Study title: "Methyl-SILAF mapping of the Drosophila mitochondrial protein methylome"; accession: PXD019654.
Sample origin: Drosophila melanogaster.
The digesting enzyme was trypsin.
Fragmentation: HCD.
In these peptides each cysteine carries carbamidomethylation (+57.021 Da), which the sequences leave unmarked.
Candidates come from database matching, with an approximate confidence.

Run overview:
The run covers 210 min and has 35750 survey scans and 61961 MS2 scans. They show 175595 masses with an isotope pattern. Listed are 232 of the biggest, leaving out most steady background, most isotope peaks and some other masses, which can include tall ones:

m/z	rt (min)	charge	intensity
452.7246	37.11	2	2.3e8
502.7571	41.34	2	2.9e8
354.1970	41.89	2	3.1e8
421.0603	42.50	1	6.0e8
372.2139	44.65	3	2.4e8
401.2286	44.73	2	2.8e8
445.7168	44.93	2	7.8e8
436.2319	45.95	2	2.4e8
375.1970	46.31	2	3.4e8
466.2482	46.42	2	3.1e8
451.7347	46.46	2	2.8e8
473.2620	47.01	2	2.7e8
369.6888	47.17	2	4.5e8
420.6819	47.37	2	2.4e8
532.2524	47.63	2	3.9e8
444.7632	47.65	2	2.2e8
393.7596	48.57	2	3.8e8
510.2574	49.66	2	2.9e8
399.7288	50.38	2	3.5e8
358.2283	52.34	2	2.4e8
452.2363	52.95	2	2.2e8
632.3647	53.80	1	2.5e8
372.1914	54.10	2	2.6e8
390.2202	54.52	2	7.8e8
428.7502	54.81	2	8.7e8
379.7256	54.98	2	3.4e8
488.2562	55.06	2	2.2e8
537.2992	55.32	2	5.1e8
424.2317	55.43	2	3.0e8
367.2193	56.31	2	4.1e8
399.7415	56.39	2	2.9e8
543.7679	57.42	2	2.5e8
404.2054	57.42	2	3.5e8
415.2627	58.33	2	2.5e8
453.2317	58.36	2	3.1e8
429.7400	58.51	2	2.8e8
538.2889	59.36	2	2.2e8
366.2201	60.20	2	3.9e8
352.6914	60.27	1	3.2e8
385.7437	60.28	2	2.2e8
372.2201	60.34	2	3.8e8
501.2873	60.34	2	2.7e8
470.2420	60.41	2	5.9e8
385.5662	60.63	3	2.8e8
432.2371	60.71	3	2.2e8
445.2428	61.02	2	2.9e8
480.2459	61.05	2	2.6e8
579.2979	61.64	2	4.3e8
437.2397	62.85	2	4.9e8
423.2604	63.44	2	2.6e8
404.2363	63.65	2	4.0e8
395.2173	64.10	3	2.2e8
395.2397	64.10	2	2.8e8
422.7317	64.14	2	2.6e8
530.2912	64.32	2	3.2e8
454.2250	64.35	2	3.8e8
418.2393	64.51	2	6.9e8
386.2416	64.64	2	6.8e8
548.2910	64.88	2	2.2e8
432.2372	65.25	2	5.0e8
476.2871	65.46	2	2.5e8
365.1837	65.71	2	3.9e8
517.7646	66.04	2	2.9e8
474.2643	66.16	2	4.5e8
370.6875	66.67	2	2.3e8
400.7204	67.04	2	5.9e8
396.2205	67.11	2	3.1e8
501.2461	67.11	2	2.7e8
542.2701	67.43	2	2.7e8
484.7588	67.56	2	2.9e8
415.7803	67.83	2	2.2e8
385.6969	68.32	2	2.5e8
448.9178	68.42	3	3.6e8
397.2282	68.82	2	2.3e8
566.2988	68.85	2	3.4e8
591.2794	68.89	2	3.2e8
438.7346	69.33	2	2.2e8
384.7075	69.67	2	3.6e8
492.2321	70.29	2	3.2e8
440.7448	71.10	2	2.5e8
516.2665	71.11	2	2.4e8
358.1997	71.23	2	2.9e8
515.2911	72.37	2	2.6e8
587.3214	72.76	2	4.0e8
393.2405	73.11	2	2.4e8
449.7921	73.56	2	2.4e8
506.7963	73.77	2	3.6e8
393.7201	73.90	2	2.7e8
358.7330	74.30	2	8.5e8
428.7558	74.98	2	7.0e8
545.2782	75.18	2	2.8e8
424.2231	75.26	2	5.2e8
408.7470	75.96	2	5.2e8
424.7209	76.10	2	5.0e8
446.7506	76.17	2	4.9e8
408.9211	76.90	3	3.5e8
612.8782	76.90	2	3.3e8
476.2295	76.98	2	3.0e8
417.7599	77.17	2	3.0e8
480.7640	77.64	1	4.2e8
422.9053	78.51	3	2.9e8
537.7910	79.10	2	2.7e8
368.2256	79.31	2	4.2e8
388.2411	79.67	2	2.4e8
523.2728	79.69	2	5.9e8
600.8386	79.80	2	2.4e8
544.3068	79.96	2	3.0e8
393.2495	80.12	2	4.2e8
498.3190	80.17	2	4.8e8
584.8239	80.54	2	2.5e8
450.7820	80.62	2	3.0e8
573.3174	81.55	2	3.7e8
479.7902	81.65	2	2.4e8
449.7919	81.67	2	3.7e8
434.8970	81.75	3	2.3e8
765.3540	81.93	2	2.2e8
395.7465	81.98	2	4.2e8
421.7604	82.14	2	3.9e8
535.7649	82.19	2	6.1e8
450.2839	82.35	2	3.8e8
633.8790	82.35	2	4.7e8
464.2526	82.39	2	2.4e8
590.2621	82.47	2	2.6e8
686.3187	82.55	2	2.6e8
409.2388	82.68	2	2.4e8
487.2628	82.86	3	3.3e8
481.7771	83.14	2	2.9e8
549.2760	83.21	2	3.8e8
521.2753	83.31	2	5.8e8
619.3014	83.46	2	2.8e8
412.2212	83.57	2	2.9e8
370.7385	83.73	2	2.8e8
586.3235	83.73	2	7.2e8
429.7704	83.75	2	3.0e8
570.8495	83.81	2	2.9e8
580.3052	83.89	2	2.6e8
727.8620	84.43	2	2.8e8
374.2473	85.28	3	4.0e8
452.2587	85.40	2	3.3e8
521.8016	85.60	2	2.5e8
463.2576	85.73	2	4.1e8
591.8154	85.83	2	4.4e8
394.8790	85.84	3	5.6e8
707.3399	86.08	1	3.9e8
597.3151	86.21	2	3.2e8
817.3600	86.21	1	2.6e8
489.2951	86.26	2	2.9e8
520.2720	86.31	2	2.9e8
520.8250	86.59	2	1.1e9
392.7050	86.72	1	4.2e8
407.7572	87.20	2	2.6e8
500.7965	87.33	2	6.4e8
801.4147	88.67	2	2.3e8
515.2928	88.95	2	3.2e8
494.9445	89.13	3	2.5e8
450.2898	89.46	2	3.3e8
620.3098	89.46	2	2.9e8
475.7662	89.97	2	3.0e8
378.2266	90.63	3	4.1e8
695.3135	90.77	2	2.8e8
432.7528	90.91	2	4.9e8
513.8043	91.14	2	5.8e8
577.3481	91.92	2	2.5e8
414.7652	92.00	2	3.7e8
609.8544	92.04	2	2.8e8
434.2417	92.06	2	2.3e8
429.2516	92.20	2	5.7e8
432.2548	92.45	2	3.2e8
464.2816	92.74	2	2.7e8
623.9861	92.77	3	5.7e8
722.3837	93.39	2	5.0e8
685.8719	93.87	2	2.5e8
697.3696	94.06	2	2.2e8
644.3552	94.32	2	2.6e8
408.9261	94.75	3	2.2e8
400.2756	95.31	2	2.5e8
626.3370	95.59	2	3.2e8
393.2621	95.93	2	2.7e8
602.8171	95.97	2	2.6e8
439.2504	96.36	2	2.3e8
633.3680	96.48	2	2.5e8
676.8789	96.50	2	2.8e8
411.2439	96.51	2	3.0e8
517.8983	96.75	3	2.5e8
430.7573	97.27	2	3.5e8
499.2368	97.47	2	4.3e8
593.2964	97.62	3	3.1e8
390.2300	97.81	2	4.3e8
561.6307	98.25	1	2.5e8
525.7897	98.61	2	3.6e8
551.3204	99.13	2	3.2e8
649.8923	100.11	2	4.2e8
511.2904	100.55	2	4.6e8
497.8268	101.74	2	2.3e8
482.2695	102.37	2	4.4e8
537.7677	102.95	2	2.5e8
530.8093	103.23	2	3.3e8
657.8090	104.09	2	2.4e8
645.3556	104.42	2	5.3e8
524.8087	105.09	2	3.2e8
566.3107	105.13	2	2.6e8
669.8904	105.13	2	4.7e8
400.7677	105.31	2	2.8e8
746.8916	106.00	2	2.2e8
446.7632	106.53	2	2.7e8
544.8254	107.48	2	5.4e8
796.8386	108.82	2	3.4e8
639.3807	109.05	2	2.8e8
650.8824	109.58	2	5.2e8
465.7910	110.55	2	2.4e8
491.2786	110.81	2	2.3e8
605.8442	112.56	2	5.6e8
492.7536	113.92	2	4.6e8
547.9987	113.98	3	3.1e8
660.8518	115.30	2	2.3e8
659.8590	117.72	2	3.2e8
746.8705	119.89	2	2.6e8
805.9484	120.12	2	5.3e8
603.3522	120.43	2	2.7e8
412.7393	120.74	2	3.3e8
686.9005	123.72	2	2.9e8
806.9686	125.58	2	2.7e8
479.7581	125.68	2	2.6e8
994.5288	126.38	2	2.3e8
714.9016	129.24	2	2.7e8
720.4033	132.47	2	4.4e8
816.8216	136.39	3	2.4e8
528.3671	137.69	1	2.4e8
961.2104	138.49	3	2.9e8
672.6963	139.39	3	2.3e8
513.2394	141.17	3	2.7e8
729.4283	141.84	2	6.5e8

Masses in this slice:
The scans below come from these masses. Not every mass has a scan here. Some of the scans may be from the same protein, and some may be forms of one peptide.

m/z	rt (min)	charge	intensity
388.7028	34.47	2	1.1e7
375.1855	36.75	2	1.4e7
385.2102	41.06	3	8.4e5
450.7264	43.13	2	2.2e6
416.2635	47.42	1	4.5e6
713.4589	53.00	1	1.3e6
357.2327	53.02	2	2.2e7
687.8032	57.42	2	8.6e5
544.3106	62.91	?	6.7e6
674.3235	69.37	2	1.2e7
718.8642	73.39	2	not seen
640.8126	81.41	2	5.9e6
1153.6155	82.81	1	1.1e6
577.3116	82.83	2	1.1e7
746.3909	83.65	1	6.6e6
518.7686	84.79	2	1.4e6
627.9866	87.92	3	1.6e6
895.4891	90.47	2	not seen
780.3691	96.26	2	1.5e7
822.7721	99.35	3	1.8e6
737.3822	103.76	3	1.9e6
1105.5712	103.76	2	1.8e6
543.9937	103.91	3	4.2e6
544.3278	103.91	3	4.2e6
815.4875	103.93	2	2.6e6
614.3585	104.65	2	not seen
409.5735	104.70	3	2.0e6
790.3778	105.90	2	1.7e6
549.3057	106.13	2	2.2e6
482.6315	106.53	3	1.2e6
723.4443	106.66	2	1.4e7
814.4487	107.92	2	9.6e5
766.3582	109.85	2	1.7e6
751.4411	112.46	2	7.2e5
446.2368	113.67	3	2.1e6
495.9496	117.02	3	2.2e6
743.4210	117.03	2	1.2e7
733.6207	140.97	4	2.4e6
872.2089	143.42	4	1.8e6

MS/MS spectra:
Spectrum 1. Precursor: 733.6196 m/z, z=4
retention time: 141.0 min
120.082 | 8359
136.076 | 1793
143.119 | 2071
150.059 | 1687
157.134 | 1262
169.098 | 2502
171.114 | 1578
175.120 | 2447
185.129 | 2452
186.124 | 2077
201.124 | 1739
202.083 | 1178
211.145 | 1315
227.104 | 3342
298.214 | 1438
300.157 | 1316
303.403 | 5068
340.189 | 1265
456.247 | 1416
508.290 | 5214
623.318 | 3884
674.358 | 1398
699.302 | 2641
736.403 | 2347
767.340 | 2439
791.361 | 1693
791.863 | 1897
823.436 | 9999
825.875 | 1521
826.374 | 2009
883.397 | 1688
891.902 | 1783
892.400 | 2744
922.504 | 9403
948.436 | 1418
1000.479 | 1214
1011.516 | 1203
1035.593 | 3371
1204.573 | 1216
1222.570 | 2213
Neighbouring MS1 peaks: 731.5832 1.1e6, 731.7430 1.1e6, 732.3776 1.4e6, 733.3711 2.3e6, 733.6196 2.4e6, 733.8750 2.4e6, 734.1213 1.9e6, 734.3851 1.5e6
Marked peaks: 175.120 (y1), 508.290 (y4), 623.318 (y5), 736.403 (y6), 823.436 (y7), 922.504 (y8), 1035.593 (y9), 300.157 (b3), 699.302 (b12 2+), 791.361 (b14 2+), 891.902 (b16 2+), 948.436 (b17 2+), 825.875 (b15-H2O 2+), 826.374 (b15-NH3 2+), 883.397 (b16-NH3 2+), 201.124 (a2), 143.119 (internal AV-CO), 157.134 (internal LA-CO), 171.114 (internal AV), 185.129 (internal LA), 202.083 (internal SN), 136.076 (Imm-Y), 791.863 (b14 2+ M+1), 892.400 (b16 2+ M+1)
Leading candidate: DLAVHCHDTYGQALSNILVSLDYGIR selected as M+1
Conf.: highly likely, 90%

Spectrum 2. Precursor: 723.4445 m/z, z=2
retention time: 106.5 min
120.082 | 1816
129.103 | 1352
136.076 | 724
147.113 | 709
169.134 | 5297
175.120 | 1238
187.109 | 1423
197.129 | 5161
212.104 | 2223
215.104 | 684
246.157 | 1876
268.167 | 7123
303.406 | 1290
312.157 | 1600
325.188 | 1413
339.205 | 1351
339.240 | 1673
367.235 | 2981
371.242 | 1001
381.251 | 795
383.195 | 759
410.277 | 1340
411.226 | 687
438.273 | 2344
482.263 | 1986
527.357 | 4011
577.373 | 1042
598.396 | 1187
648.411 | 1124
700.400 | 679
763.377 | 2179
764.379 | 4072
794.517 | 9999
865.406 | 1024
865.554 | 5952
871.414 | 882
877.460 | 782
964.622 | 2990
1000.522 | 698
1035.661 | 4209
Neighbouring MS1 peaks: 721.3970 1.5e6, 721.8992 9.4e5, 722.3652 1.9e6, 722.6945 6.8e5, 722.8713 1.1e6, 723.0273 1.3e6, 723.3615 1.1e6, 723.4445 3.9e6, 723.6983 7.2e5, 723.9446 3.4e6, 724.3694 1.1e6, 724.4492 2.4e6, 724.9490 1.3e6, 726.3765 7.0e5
Marked peaks: 147.113 (y1), 527.357 (y5), 598.396 (y6), 794.517 (y8), 865.554 (y9), 964.622 (y10), 1035.661 (y11), 215.104 (b2), 312.157 (b3), 411.226 (b4), 482.263 (b5), 129.103 (y1-H2O), 187.109 (a2), 268.167 (internal PVA), 339.205 (internal AVAP), 367.235 (internal VPVA), 381.251 (internal APVL), 438.273 (internal PVAVA), 577.373 (internal PVAPVL)
Leading candidate: DVPVAVAPVAPVLAK
Conf.: almost certain, 99%

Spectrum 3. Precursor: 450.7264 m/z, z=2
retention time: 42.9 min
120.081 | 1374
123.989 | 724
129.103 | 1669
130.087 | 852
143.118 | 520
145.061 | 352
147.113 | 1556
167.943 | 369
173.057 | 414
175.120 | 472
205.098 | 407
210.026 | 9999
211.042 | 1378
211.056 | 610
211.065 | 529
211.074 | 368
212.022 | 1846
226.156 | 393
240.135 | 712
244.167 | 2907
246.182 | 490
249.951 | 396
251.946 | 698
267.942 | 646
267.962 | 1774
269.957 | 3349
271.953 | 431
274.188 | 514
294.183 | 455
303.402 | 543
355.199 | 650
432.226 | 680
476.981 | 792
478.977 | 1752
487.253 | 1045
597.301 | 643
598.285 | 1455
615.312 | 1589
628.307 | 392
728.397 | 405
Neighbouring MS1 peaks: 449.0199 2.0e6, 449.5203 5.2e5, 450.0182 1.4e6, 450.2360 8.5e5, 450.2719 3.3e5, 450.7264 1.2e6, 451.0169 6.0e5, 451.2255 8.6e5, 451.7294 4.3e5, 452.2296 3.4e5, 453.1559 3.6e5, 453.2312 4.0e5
Marked peaks: 147.113 (y1), 244.167 (y2), 487.253 (y4), 615.312 (y5), 728.397 (y6), 173.057 (b2), 129.103 (y1-H2O), 130.087 (y1-NH3), 226.156 (y2-H2O), 355.199 (y3-H2O), 597.301 (y5-H2O), 598.285 (y5-NH3), 145.061 (a2)
Leading candidate: DGLQNEPK
Conf.: almost certain, 99%

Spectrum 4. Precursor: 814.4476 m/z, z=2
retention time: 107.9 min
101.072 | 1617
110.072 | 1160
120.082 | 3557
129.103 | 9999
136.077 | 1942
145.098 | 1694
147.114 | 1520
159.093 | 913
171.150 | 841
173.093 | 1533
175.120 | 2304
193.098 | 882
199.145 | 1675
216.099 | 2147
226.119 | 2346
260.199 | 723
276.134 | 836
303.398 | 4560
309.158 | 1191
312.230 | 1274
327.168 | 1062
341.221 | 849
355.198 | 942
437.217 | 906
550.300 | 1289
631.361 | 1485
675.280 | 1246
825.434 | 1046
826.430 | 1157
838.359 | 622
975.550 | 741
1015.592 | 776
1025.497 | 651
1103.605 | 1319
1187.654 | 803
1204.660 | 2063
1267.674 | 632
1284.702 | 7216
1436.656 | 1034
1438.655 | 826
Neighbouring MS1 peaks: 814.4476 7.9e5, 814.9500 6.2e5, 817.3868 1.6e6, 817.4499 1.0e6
Marked peaks: 147.114 (y1), 260.199 (y2), 631.361 (y5), 1015.592 (y9), 1187.654 (y11), 1284.702 (y12), 216.099 (b2), 129.103 (y1-H2O), 1267.674 (y12-NH3), 327.168 (b3-NH3), 101.072 (Imm-Q), 159.093 (Imm-W)
Leading candidate: TNKPGDSLAIQGWIK
Conf.: almost certain, 99%

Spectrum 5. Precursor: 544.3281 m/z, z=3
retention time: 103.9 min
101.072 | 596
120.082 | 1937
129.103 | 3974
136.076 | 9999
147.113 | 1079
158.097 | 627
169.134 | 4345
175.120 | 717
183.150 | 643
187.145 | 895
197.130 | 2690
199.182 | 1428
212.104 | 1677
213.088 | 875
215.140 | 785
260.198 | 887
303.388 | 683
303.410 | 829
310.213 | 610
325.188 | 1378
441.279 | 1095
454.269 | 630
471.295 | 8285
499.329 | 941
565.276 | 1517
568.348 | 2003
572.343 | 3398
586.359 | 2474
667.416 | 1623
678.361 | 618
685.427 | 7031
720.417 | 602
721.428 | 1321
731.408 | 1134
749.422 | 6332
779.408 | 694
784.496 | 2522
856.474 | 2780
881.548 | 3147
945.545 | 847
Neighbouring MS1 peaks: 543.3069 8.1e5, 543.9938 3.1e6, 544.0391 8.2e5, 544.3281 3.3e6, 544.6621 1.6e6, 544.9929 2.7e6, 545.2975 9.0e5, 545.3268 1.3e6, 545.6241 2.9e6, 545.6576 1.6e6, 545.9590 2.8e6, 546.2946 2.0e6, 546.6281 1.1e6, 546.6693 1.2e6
Marked peaks: 147.113 (y1), 260.198 (y2), 471.295 (y4), 572.343 (y5), 685.427 (y6), 784.496 (y7), 881.548 (y8), 441.279 (y8 2+), 499.329 (b5), 586.359 (b6), 749.422 (b7), 945.545 (b9), 129.103 (y1-H2O), 454.269 (y4-NH3), 667.416 (y6-H2O), 568.348 (b6-H2O), 731.408 (b7-H2O), 721.428 (a7), 169.134 (internal PV-CO), 187.145 (internal LT-CO), 197.130 (internal PV), 212.104 (internal PN), 215.140 (internal LT), 310.213 (internal PVL), 325.188 (internal PNL), 136.076 (Imm-Y)
Leading candidate: KVTGISYPVLTPNLK selected as M+1
Conf.: almost certain, 99%

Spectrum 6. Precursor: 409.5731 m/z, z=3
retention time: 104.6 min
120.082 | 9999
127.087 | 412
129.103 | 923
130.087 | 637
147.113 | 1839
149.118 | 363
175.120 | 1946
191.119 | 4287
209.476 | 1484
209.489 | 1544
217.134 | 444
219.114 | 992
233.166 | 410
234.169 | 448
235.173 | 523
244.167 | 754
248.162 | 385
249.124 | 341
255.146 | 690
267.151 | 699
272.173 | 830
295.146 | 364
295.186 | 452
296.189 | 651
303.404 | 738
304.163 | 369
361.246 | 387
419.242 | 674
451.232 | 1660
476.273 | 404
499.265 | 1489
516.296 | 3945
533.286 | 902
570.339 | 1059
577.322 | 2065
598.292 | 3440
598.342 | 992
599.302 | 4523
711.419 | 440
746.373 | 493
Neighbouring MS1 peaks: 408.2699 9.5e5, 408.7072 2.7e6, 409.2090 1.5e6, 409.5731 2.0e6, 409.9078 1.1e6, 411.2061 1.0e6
Marked peaks: 175.120 (y1), 272.173 (y2), 419.242 (y3), 516.296 (y4), 499.265 (b4), 711.419 (b6), 255.146 (y2-NH3), 120.082 (Imm-F)
Leading candidate: NIRDVIPFPR
Conf.: almost certain, 99%

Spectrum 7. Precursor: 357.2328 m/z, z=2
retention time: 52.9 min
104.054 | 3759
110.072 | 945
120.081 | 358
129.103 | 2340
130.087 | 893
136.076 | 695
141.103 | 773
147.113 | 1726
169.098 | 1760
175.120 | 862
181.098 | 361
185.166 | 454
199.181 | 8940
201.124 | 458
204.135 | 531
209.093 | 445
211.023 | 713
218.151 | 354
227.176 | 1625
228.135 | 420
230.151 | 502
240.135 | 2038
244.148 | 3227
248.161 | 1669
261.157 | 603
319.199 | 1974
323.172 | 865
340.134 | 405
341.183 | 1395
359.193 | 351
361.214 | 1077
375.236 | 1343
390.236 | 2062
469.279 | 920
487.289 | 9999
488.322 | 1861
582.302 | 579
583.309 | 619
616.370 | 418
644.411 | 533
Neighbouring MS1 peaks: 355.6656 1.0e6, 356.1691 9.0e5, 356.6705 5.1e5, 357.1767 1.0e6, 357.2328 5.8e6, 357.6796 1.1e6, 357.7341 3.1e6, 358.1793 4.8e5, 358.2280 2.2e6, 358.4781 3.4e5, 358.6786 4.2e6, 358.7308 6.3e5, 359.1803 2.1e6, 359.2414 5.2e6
Marked peaks: 147.113 (y1), 248.161 (y2), 319.199 (y3), 390.236 (y4), 487.289 (y5), 244.148 (y5 2+), 227.176 (b2), 129.103 (y1-H2O), 130.087 (y1-NH3), 230.151 (y2-H2O), 469.279 (y5-H2O), 199.181 (a2), 141.103 (internal PA-CO), 169.098 (internal PA), 240.135 (internal PAA), 341.183 (internal PAAT)
Leading candidate: LLPAATK
Conf.: almost certain, 99%

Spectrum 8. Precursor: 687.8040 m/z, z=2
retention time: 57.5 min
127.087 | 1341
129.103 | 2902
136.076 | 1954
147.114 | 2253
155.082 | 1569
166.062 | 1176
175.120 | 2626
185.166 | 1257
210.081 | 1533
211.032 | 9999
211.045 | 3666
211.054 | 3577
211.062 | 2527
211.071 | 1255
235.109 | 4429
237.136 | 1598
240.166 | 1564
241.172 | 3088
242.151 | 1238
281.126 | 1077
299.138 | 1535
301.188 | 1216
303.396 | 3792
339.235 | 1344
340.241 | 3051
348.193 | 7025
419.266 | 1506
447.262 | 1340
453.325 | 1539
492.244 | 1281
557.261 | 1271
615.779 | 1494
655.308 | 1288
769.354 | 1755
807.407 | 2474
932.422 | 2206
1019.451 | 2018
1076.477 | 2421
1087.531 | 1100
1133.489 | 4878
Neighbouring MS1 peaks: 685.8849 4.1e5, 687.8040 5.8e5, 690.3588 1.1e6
Marked peaks: 175.120 (y1), 492.244 (y4), 655.308 (y5), 769.354 (y6), 932.422 (y7), 1019.451 (y8), 1076.477 (y9), 1133.489 (y10), 615.779 (y11 2+), 299.138 (b4), 281.126 (b4-H2O), 136.076 (Imm-Y)
Leading candidate: SGPGGSYNYSTER
Conf.: almost certain, 99%

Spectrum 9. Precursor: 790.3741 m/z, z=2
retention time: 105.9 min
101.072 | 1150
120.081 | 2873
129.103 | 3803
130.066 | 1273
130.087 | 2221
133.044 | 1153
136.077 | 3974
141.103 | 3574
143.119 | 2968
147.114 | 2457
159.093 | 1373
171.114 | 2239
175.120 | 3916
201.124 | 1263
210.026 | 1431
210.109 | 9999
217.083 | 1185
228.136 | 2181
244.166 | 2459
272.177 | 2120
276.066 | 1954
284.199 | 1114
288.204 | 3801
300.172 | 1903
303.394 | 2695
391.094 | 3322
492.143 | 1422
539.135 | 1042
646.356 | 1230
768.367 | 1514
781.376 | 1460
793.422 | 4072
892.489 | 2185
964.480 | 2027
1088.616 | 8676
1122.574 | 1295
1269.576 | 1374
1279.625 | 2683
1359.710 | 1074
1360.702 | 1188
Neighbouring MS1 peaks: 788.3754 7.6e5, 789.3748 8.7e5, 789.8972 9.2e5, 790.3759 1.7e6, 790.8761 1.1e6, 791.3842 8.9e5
Marked peaks: 175.120 (y1), 288.204 (y2), 646.356 (y5), 793.422 (y6), 892.489 (y7), 1088.616 (y9), 276.066 (b2), 391.094 (b3), 492.143 (b4), 133.044 (a1), 781.376 (p-H2O 2+), 101.072 (Imm-Q), 120.081 (Imm-F)
Leading candidate: CDDTPVVFTEQLR
Conf.: highly likely, 90%

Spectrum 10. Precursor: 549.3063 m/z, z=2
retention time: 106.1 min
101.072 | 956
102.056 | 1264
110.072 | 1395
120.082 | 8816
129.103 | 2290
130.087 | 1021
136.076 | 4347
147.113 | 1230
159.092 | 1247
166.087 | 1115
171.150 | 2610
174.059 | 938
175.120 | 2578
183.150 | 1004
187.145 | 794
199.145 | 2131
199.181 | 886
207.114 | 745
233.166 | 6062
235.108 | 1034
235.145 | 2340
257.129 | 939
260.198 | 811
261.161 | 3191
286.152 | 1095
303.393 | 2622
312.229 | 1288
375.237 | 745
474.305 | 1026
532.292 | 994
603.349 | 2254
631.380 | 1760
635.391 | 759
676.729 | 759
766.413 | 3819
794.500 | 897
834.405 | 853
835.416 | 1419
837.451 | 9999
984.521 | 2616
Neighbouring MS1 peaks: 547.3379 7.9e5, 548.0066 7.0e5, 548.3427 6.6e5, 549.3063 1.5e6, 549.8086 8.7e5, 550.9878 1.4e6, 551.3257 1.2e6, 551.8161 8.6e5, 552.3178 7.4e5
Marked peaks: 175.120 (y1), 375.237 (y3), 474.305 (y4), 603.349 (y5), 766.413 (y6), 837.451 (y7), 984.521 (y8), 261.161 (b2), 233.166 (a2), 207.114 (internal AY-CO), 235.108 (internal AY), 102.056 (Imm-E), 120.082 (Imm-F), 136.076 (Imm-Y)
Leading candidate: IFAYEVLSR
Conf.: almost certain, 99%

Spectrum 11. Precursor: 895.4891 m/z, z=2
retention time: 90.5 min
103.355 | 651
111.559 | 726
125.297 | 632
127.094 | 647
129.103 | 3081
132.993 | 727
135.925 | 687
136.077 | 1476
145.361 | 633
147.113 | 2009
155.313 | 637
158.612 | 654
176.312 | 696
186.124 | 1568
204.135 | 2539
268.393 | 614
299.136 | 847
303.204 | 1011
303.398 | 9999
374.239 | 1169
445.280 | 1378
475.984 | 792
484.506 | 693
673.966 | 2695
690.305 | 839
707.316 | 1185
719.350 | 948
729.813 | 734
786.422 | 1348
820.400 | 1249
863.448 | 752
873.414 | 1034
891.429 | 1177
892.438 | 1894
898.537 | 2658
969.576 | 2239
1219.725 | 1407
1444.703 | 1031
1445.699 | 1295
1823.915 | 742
Marked peaks: 147.113 (y1), 204.135 (y2), 303.204 (y3), 374.239 (y4), 445.280 (y5), 898.537 (y10), 969.576 (y11), 1219.725 (y13), 707.316 (b6), 820.400 (b7), 891.429 (b8), 129.103 (y1-H2O), 186.124 (y2-H2O), 719.350 (internal PENQHL), 892.438 (b8 M+1)
Leading candidate: TPENQHLAPGSVIAAVGK selected as M+1
Conf.: almost certain, 99%

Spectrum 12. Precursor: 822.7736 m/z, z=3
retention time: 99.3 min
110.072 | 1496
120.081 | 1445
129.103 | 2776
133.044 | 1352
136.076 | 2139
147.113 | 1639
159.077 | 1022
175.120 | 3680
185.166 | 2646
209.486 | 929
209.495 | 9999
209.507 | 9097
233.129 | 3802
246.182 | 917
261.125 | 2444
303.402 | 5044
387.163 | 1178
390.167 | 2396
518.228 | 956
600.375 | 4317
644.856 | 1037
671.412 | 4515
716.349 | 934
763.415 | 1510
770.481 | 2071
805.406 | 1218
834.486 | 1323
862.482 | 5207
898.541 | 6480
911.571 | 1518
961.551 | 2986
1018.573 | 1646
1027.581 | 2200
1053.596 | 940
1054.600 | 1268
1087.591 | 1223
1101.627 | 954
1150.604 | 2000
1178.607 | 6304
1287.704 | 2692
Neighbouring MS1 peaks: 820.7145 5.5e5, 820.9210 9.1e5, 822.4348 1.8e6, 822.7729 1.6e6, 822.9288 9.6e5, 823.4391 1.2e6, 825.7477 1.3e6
Marked peaks: 147.113 (y1), 246.182 (y2), 600.375 (y6), 671.412 (y7), 770.481 (y8), 898.541 (y10), 1027.581 (y11), 1287.704 (y13), 763.415 (b7), 862.482 (b8), 961.551 (b9), 1018.573 (b10), 1178.607 (b11), 129.103 (y1-H2O), 834.486 (a8), 1150.604 (a11), 159.077 (internal SA), 233.129 (internal PY-CO), 261.125 (internal PY), 390.167 (internal PYE), 518.228 (internal PYEGA), 133.044 (Imm-C(cam)), 136.076 (Imm-Y)
Leading candidate: VRGYVSTVVGCPYEGAVAPSAVVK selected as M+1
Conf.: almost certain, 99%

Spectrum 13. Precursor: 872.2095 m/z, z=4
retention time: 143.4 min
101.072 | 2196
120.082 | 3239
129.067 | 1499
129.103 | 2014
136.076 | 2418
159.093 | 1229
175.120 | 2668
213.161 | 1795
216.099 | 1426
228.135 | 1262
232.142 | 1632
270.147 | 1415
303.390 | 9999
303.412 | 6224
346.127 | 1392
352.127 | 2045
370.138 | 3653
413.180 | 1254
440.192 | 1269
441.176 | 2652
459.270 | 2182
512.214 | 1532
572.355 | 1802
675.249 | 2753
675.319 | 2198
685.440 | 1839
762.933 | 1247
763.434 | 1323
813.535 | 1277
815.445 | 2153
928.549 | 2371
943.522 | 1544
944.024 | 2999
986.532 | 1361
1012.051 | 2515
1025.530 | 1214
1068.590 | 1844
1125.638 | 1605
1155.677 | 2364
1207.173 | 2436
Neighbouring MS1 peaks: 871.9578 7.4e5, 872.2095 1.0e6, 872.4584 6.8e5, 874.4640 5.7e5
Marked peaks: 175.120 (y1), 232.142 (y2), 459.270 (y4), 572.355 (y5), 685.440 (y6), 813.535 (y7), 943.522 (y18 2+), 1012.051 (y19 2+), 1068.590 (y20 2+), 129.067 (b2), 216.099 (b3), 370.138 (b5-NH3), 440.192 (b6-H2O), 441.176 (b6-NH3), 512.214 (b7-NH3), 101.072 (a2), 228.135 (internal NL), 346.127 (internal TED), 136.076 (Imm-Y), 944.024 (y18 2+ M+1)
Leading candidate: GASGNAATEDVVYLLHGMGLDTGVNLDKLIQVGR selected as M+2
Conf.: highly likely, 85%

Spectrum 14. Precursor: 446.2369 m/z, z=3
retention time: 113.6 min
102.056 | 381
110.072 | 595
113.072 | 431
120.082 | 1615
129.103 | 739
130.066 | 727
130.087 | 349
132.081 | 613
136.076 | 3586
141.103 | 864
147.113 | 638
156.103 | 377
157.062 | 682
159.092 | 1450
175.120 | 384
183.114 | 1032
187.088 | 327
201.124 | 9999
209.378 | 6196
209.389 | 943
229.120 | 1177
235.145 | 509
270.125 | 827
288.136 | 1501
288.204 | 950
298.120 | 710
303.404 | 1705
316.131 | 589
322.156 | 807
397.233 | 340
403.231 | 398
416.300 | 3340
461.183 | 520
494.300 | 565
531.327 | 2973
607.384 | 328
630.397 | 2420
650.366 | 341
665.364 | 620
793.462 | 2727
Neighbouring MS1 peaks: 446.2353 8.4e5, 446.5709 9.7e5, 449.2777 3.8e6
Marked peaks: 147.113 (y1), 416.300 (y3), 531.327 (y4), 630.397 (y5), 793.462 (y6), 397.233 (y6 2+), 229.120 (b2), 129.103 (y1-H2O), 130.087 (y1-NH3), 201.124 (a2), 288.136 (internal EW-CO), 298.120 (internal EW-H2O), 316.131 (internal EW), 102.056 (Imm-E), 136.076 (Imm-Y), 159.092 (Imm-W)
Leading candidate: DLEWYVDLRK
Conf.: almost certain, 99%

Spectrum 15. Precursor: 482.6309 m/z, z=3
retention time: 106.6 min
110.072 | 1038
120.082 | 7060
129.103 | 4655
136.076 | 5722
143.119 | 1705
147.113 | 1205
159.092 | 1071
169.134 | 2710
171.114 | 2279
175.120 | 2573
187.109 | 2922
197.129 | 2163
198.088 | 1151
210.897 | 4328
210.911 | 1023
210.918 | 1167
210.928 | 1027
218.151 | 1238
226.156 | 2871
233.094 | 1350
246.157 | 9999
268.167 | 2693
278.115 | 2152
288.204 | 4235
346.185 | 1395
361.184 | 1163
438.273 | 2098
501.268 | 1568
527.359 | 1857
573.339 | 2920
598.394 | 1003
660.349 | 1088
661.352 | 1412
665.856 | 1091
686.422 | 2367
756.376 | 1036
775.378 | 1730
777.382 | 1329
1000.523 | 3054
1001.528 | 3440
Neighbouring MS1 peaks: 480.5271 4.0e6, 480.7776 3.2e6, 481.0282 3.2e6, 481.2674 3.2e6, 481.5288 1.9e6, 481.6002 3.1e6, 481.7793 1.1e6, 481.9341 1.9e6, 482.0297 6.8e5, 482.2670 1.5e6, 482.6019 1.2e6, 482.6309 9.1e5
The same neutral mass as scan 2, at another charge and at about the same time. Recurring here: scan 2's y1, y5 and y6.
Marked peaks: 147.113 (y1), 218.151 (y2), 527.359 (y5), 598.394 (y6), 129.103 (y1-H2O), 187.109 (a2)
Leading candidate: DVPVAVAPVAPVLAK
Conf.: highly likely, 90%

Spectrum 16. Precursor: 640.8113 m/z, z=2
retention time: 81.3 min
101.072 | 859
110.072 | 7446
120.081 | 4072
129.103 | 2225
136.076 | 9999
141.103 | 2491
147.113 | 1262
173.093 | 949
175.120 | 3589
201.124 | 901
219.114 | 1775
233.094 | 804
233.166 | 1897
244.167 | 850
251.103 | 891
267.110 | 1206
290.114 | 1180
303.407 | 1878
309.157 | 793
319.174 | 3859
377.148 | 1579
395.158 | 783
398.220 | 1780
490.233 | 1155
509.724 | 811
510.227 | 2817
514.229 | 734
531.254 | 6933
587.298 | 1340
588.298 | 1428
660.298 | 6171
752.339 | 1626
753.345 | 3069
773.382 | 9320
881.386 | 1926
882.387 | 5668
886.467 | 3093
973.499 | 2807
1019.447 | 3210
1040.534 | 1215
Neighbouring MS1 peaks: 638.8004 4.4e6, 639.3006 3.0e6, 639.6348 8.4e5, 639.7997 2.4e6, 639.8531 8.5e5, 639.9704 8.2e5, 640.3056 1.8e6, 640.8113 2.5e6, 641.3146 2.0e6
Marked peaks: 175.120 (y1), 319.174 (y3), 531.254 (y5), 660.298 (y6), 773.382 (y7), 886.467 (y8), 973.499 (y9), 395.158 (b4), 514.229 (y5-NH3), 290.114 (b3-H2O), 377.148 (b4-H2O), 490.233 (b5-H2O), 201.124 (internal SL), 233.094 (internal SY-H2O), 251.103 (internal SY), 136.076 (Imm-Y)
Leading candidate: GSYSLIEPDGSR
Conf.: almost certain, 99%

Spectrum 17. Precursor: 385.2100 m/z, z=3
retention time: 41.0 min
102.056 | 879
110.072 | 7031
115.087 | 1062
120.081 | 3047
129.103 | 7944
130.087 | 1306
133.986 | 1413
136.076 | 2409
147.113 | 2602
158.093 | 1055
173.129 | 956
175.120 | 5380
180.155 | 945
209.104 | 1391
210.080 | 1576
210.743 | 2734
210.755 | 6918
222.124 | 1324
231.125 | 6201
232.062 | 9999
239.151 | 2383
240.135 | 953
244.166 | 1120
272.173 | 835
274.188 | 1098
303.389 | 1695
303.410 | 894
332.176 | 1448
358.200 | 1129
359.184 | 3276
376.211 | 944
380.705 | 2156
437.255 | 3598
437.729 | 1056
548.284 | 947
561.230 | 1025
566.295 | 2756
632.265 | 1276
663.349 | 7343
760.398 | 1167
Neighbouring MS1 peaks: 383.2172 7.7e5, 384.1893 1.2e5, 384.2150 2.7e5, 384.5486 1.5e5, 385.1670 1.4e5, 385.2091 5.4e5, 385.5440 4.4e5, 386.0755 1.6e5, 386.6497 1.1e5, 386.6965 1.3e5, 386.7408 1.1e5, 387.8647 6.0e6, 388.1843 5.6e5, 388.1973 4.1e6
Marked peaks: 175.120 (y1), 274.188 (y2), 437.255 (y3), 566.295 (y4), 663.349 (y5), 332.176 (y5 2+), 760.398 (y6), 380.705 (y6 2+), 158.093 (y1-NH3), 548.284 (y4-H2O), 239.151 (b2-H2O), 240.135 (b2-NH3), 376.211 (b3-H2O), 102.056 (Imm-E), 110.072 (Imm-H), 136.076 (Imm-Y)
Leading candidate: QKHPPEYVR
Conf.: almost certain, 99%

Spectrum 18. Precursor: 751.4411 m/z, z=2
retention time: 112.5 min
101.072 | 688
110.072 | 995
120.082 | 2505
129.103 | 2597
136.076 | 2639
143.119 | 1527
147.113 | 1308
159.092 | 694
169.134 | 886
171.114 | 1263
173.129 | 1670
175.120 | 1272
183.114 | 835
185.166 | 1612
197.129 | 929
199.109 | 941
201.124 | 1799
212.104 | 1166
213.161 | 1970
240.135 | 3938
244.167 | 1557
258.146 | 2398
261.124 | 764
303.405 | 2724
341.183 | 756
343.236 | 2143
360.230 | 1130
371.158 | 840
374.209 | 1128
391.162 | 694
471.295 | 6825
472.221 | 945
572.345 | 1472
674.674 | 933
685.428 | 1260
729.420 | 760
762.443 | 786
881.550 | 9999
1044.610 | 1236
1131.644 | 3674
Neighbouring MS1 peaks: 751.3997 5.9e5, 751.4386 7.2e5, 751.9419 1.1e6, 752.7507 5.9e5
Marked peaks: 147.113 (y1), 471.295 (y4), 572.345 (y5), 685.428 (y6), 881.550 (y8), 1044.610 (y9), 1131.644 (y10), 201.124 (b2), 258.146 (b3), 129.103 (y1-H2O), 183.114 (b2-H2O), 240.135 (b3-H2O), 173.129 (a2), 143.119 (internal GI-CO), 169.134 (internal PV-CO), 171.114 (internal GI), 185.166 (internal VL-CO), 197.129 (internal PV), 199.109 (internal TP), 212.104 (internal PN), 213.161 (internal VL), 261.124 (internal YP), 136.076 (Imm-Y)
Leading candidate: VTGISYPVLTPNLK
Conf.: almost certain, 99%

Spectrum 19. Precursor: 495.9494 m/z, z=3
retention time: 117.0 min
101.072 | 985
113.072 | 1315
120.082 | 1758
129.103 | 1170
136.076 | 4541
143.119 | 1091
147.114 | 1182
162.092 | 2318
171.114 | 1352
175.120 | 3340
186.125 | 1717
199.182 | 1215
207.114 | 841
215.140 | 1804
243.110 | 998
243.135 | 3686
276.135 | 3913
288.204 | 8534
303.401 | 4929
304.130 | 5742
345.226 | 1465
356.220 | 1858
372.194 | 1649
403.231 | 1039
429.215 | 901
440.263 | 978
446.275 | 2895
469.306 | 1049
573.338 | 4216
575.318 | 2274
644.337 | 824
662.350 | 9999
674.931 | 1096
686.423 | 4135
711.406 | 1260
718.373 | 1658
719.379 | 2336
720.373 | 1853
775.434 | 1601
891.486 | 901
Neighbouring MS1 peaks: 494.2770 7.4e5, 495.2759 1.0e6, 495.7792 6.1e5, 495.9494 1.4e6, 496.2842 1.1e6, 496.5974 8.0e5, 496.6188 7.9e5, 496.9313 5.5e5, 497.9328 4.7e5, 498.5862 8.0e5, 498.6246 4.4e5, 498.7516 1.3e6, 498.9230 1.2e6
Marked peaks: 175.120 (y1), 288.204 (y2), 345.226 (y3), 446.275 (y4), 575.318 (y5), 662.350 (y6), 775.434 (y7), 243.135 (b2), 356.220 (b3), 469.306 (b4), 711.406 (b6), 644.337 (y6-H2O), 215.140 (a2), 143.119 (internal GL-CO), 171.114 (internal GL), 243.110 (internal NQ), 101.072 (Imm-Q)
Leading candidate: IELINQLSETGLR
Conf.: almost certain, 99%

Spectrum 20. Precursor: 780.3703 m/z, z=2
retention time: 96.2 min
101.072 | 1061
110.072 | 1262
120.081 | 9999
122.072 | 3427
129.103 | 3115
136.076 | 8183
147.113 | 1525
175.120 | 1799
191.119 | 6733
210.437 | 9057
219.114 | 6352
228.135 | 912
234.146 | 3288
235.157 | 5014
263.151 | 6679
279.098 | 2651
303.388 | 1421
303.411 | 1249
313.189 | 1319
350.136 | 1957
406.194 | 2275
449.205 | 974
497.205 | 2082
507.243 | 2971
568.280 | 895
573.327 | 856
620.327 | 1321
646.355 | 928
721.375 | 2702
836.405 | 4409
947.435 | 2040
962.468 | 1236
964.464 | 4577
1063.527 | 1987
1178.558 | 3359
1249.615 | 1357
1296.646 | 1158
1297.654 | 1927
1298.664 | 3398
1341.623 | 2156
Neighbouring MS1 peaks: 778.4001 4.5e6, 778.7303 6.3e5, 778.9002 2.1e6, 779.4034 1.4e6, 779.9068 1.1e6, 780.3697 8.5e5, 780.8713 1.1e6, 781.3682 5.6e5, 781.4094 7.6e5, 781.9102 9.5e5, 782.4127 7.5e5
Marked peaks: 147.113 (y1), 234.146 (y2), 406.194 (y4), 507.243 (y5), 620.327 (y6), 721.375 (y7), 836.405 (y8), 964.464 (y9), 1063.527 (y10), 1178.558 (y11), 1341.623 (y12), 219.114 (b2), 497.205 (b4), 129.103 (y1-H2O), 947.435 (y9-NH3), 191.119 (a2), 228.135 (internal VQ), 279.098 (internal YD), 350.136 (internal AYD), 449.205 (internal AYDV), 101.072 (Imm-Q), 120.081 (Imm-F), 136.076 (Imm-Y)
Leading candidate: FAYDVQDTLTGDSK
Conf.: almost certain, 99%

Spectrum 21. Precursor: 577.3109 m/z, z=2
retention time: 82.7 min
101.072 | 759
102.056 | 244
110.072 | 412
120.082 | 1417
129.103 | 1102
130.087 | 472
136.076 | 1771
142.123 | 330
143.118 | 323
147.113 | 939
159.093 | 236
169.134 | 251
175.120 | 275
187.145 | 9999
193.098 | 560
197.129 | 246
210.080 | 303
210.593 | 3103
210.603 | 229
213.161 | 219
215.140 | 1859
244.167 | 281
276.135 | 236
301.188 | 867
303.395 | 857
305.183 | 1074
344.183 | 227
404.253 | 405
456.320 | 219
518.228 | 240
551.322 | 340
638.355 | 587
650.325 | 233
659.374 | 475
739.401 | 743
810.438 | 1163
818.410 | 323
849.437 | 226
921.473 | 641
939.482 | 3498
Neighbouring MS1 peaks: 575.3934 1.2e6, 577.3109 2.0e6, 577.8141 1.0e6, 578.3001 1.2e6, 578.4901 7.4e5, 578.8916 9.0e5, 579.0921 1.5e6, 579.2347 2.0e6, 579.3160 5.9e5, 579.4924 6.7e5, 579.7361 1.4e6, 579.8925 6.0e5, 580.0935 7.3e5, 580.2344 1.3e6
Marked peaks: 147.113 (y1), 305.183 (y3), 404.253 (y4), 551.322 (y5), 638.355 (y6), 739.401 (y7), 810.438 (y8), 939.482 (y9), 215.140 (b2), 344.183 (b3), 849.437 (b8), 129.103 (y1-H2O), 130.087 (y1-NH3), 921.473 (y9-H2O), 197.129 (b2-H2O), 187.145 (a2), 102.056 (Imm-E), 120.082 (Imm-F)
Leading candidate: TIEATSFVSAK
Conf.: almost certain, 99%

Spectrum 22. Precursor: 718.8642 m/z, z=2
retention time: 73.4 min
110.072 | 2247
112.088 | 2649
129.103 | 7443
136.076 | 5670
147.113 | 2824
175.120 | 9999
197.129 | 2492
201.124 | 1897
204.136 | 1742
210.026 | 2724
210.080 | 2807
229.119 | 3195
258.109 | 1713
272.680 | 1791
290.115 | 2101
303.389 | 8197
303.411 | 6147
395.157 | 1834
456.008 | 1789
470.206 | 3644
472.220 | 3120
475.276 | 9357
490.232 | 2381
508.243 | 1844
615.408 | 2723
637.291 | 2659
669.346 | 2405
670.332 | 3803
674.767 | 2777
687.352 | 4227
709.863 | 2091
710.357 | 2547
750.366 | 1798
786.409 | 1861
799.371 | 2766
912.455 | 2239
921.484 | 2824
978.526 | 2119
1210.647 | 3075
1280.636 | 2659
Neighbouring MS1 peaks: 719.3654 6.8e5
Against scan 16, the neutral mass is about 156.11 Da heavier. The peaks in common include scan 16's b4 and y1. Moved by the same mass: scan 16's y3 to 475.276 (y4 here), y5 to 687.352 (y6 here).
Marked peaks: 175.120 (y1), 475.276 (y4), 687.352 (y6), 395.157 (b4), 508.243 (b5), 750.366 (b7), 669.346 (y6-H2O), 670.332 (y6-NH3), 799.371 (y7-NH3), 912.455 (y8-NH3), 290.115 (b3-H2O), 490.232 (b5-H2O), 709.863 (p-H2O 2+), 201.124 (internal SL), 112.088 (Imm-R-NH3), 136.076 (Imm-Y)
Leading candidate: GSYSLIEPDGSRR
Conf.: highly likely, 90%

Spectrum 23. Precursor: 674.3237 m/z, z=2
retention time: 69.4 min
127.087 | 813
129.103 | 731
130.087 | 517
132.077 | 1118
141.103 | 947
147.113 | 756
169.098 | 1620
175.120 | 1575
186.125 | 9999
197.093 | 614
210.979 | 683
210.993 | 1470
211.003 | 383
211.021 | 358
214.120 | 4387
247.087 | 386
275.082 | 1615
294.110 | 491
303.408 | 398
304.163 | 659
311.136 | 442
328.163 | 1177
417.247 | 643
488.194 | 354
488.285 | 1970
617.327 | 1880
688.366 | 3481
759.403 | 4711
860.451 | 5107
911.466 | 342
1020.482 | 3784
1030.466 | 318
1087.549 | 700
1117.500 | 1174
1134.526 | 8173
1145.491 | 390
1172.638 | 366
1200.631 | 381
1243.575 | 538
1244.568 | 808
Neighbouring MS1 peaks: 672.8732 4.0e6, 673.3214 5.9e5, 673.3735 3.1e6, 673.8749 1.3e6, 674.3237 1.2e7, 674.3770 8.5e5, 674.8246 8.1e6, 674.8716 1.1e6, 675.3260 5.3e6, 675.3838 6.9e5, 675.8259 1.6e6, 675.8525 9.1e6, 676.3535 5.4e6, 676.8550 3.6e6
Marked peaks: 175.120 (y1), 304.163 (y2), 417.247 (y3), 488.285 (y4), 617.327 (y5), 688.366 (y6), 759.403 (y7), 860.451 (y8), 1020.482 (y9), 1134.526 (y10), 214.120 (b2), 328.163 (b3), 488.194 (b4), 1117.500 (y10-NH3), 197.093 (b2-NH3), 311.136 (b3-NH3), 186.125 (a2), 247.087 (internal NC-CO), 275.082 (internal NC)
Leading candidate: NVNCTAAEAIER
Conf.: almost certain, 99%

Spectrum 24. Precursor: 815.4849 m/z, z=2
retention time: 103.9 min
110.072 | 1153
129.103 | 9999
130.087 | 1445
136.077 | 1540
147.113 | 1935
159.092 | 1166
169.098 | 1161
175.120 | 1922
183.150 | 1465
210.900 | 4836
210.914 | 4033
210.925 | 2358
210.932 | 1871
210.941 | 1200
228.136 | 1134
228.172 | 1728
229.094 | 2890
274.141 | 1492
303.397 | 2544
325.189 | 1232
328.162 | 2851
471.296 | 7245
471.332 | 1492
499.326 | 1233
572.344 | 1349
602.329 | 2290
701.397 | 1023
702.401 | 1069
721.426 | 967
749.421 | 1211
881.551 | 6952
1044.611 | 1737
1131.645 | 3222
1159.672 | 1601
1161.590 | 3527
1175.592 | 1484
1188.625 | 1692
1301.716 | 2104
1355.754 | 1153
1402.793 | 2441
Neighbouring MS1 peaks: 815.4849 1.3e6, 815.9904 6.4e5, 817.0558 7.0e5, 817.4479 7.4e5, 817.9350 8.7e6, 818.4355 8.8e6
Compared with scan 18, the neutral mass is about 128.09 Da heavier. Recurring here: scan 18's y1, y4, y5, y8, y9 and y10.
Marked peaks: 147.113 (y1), 471.296 (y4), 572.344 (y5), 881.551 (y8), 1044.611 (y9), 1131.645 (y10), 1402.793 (y13), 228.172 (b2), 499.326 (b5), 749.421 (b7), 1159.672 (b11), 129.103 (y1-H2O), 130.087 (y1-NH3), 471.332 (a5), 721.426 (a7), 325.189 (internal PNL), 136.077 (Imm-Y)
Leading candidate: KVTGISYPVLTPNLK
Conf.: almost certain, 99%

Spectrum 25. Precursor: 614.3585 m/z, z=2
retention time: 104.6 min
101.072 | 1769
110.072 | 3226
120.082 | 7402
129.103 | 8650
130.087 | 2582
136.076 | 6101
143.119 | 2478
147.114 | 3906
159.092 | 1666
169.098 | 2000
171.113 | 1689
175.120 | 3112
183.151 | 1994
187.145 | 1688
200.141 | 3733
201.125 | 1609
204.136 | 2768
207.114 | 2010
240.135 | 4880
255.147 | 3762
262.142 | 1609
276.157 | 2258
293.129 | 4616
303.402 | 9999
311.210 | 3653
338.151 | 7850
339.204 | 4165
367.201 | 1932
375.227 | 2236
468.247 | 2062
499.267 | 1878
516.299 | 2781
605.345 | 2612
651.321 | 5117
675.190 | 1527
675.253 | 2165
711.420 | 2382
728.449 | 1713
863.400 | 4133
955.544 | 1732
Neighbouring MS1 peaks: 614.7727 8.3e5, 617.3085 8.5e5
Marked peaks: 175.120 (y1), 516.299 (y4), 728.449 (y6), 499.267 (b4), 711.420 (b6), 955.544 (b8), 255.147 (y2-NH3), 200.141 (a2), 605.345 (p-NH3 2+), 120.082 (Imm-F)
Leading candidate: NIRDVIPFPR selected as M+1
Conf.: more likely than not, 70%

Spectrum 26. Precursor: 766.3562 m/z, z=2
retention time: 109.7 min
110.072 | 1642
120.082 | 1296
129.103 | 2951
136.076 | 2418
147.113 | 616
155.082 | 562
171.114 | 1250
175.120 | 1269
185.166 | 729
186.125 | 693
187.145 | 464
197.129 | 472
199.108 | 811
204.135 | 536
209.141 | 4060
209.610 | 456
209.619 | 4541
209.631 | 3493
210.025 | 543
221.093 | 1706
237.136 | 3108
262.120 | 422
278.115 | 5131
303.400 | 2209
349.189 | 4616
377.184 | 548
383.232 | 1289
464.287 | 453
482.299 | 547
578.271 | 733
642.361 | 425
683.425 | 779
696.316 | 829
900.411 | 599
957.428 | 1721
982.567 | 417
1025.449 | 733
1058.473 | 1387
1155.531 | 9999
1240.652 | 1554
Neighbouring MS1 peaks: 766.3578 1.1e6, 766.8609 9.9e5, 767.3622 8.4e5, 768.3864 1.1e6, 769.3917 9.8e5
Marked peaks: 175.120 (y1), 696.316 (y6), 900.411 (y8), 957.428 (y9), 1058.473 (y10), 1155.531 (y11), 578.271 (y11 2+), 221.093 (b2), 278.115 (b3), 377.184 (b4), 349.189 (a4), 171.114 (internal PT-CO), 197.129 (internal VP), 199.108 (internal PT), 262.120 (internal GGF), 120.082 (Imm-F), 136.076 (Imm-Y)
Leading candidate: YGGVPTGGFGMGFER
Conf.: almost certain, 99%

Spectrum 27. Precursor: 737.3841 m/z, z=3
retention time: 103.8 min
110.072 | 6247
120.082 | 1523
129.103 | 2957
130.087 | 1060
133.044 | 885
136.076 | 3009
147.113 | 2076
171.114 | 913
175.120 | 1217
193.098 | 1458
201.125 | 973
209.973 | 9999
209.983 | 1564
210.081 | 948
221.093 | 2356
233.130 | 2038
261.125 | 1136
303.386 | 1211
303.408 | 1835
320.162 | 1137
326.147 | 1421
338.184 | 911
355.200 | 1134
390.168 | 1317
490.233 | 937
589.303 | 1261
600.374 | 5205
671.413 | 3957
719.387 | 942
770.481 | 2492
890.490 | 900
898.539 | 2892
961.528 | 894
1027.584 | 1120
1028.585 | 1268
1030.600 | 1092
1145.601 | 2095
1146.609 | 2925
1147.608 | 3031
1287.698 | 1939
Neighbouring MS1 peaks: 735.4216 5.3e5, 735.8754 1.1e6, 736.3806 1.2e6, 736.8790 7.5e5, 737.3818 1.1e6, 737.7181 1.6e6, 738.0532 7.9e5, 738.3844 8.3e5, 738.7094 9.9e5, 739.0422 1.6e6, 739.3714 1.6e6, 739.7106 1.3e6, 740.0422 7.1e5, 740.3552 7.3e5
Marked peaks: 147.113 (y1), 600.374 (y6), 671.413 (y7), 770.481 (y8), 898.539 (y10), 1027.584 (y11), 1287.698 (y13), 221.093 (b2), 320.162 (b3), 129.103 (y1-H2O), 130.087 (y1-NH3), 490.233 (b5-H2O), 589.303 (b6-H2O), 193.098 (a2), 355.200 (internal VAPS), 390.168 (internal PYE), 133.044 (Imm-C(cam)), 136.076 (Imm-Y), 1028.585 (y11 M+1)
Leading candidate: GYVSTVVGCPYEGAVAPSAVVK
Conf.: highly likely, 90%

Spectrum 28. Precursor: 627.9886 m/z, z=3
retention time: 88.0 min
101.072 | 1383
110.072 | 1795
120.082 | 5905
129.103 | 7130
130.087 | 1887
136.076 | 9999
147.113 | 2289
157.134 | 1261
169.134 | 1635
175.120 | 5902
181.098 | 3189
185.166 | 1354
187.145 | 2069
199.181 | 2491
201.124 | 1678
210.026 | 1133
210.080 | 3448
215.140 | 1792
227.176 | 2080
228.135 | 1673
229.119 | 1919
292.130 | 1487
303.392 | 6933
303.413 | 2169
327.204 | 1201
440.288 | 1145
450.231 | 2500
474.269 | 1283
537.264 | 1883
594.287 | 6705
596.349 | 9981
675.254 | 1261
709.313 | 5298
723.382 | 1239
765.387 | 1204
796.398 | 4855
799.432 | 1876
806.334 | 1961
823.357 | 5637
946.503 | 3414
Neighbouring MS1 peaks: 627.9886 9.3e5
Marked peaks: 175.120 (y1), 450.231 (y4), 537.264 (y5), 594.287 (y6), 709.313 (y7), 823.357 (y8), 946.503 (b8), 806.334 (y8-NH3), 120.082 (Imm-F)
Leading candidate: LKNNTFLDINDGSTSSR
Conf.: highly likely, 90%

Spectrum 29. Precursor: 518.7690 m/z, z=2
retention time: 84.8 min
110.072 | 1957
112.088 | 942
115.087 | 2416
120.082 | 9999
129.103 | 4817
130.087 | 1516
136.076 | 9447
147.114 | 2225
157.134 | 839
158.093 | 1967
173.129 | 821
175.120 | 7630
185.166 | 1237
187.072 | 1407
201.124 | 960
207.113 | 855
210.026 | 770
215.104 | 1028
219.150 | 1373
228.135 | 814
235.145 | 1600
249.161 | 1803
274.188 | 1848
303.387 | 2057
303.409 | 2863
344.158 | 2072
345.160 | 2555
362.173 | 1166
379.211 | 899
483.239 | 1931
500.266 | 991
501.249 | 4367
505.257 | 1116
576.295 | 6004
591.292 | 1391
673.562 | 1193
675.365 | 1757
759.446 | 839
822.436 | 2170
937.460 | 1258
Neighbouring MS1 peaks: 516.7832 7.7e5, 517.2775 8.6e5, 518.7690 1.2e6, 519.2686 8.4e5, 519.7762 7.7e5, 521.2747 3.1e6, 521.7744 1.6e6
Marked peaks: 175.120 (y1), 505.257 (y4), 576.295 (y5), 675.365 (y6), 822.436 (y7), 937.460 (y8), 215.104 (b2), 362.173 (b3), 158.093 (y1-NH3), 112.088 (Imm-R-NH3), 120.082 (Imm-F)
Leading candidate: VDFVAAQMR
Conf.: almost certain, 99%

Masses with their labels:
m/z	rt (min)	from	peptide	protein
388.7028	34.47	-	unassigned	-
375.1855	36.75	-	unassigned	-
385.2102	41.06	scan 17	QKHPPEYVR	AsnRS-m
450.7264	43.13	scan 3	DGLQNEPK	Hmgcl
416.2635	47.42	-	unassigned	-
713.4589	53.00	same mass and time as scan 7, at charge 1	LLPAATK	Hmgcl
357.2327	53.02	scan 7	LLPAATK	Hmgcl
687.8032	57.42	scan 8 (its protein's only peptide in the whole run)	SGPGGSYNYSTER	fau (rests on one peptide)
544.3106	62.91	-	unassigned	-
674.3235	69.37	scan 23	NVNCTAAEAIER	Hmgcl
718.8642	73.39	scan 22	GSYSLIEPDGSRR	Cpr64Ad
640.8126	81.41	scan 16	GSYSLIEPDGSR	Cpr64Ad
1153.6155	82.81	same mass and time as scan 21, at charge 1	TIEATSFVSAK	Hmgcl
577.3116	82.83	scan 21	TIEATSFVSAK	Hmgcl
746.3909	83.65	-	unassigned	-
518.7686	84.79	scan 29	VDFVAAQMR	AsnRS-m
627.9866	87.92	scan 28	LKNNTFLDINDGSTSSR	AsnRS-m
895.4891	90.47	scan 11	TPENQHLAPGSVIAAVGK selected as M+1	AsnRS-m
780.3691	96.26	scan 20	FAYDVQDTLTGDSK	Cpr64Ad
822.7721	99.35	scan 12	VRGYVSTVVGCPYEGAVAPSAVVK selected as M+1	Hmgcl
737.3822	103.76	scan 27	GYVSTVVGCPYEGAVAPSAVVK	Hmgcl
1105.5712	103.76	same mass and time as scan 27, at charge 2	GYVSTVVGCPYEGAVAPSAVVK	Hmgcl
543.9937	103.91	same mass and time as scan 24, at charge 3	KVTGISYPVLTPNLK	Hmgcl
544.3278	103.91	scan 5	KVTGISYPVLTPNLK selected as M+1	Hmgcl
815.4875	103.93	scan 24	KVTGISYPVLTPNLK	Hmgcl
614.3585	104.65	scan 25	NIRDVIPFPR selected as M+1 (uncertain)	AsnRS-m, if the peptide is right
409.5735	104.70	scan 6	NIRDVIPFPR	AsnRS-m
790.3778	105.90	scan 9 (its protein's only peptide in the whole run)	CDDTPVVFTEQLR	CG30010 (rests on one peptide)
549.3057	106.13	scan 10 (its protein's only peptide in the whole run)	IFAYEVLSR	TA01985p (D2NUI1) (rests on one peptide)
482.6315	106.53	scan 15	DVPVAVAPVAPVLAK	Cpr64Ad
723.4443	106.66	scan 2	DVPVAVAPVAPVLAK	Cpr64Ad
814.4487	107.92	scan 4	TNKPGDSLAIQGWIK	AsnRS-m
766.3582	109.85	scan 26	YGGVPTGGFGMGFER	AsnRS-m
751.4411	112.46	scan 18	VTGISYPVLTPNLK	Hmgcl
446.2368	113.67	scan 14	DLEWYVDLRK	AsnRS-m
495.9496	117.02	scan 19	IELINQLSETGLR	Hmgcl
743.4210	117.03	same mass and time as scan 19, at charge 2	IELINQLSETGLR	Hmgcl
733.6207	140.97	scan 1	DLAVHCHDTYGQALSNILVSLDYGIR selected as M+1	Hmgcl
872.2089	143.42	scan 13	GASGNAATEDVVYLLHGMGLDTGVNLDKLIQVGR selected as M+2	Hmgcl

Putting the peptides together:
- Scans 1, 3, 5, 7, 12, 13, 18, 19, 21, 23, 24 and 27: 11 peptides of hydroxymethylglutaryl-CoA lyase (Hmgcl, Q9VM58). These scans cover residues 35-73, 90-104, 131-142, 157-180, 222-247 and 264-297 of its 323 residues.
- Scans 2, 15, 16, 20 and 22: 4 peptides of Cuticular protein 64Ad (Cpr64Ad, Q9VZF9). These scans cover residues 148-161, 174-186 and 205-219 of its 247 residues.
- Scans 4, 6, 11, 14, 17, 26, 28 and 29: 8 peptides of asparagine--tRNA ligase (AsnRS-m, Q7JZR5). These scans cover residues 20-34, 39-55, 63-80, 114-122, 131-139, 410-434 and 444-453 of its 460 residues. Scan 25 may belong here too.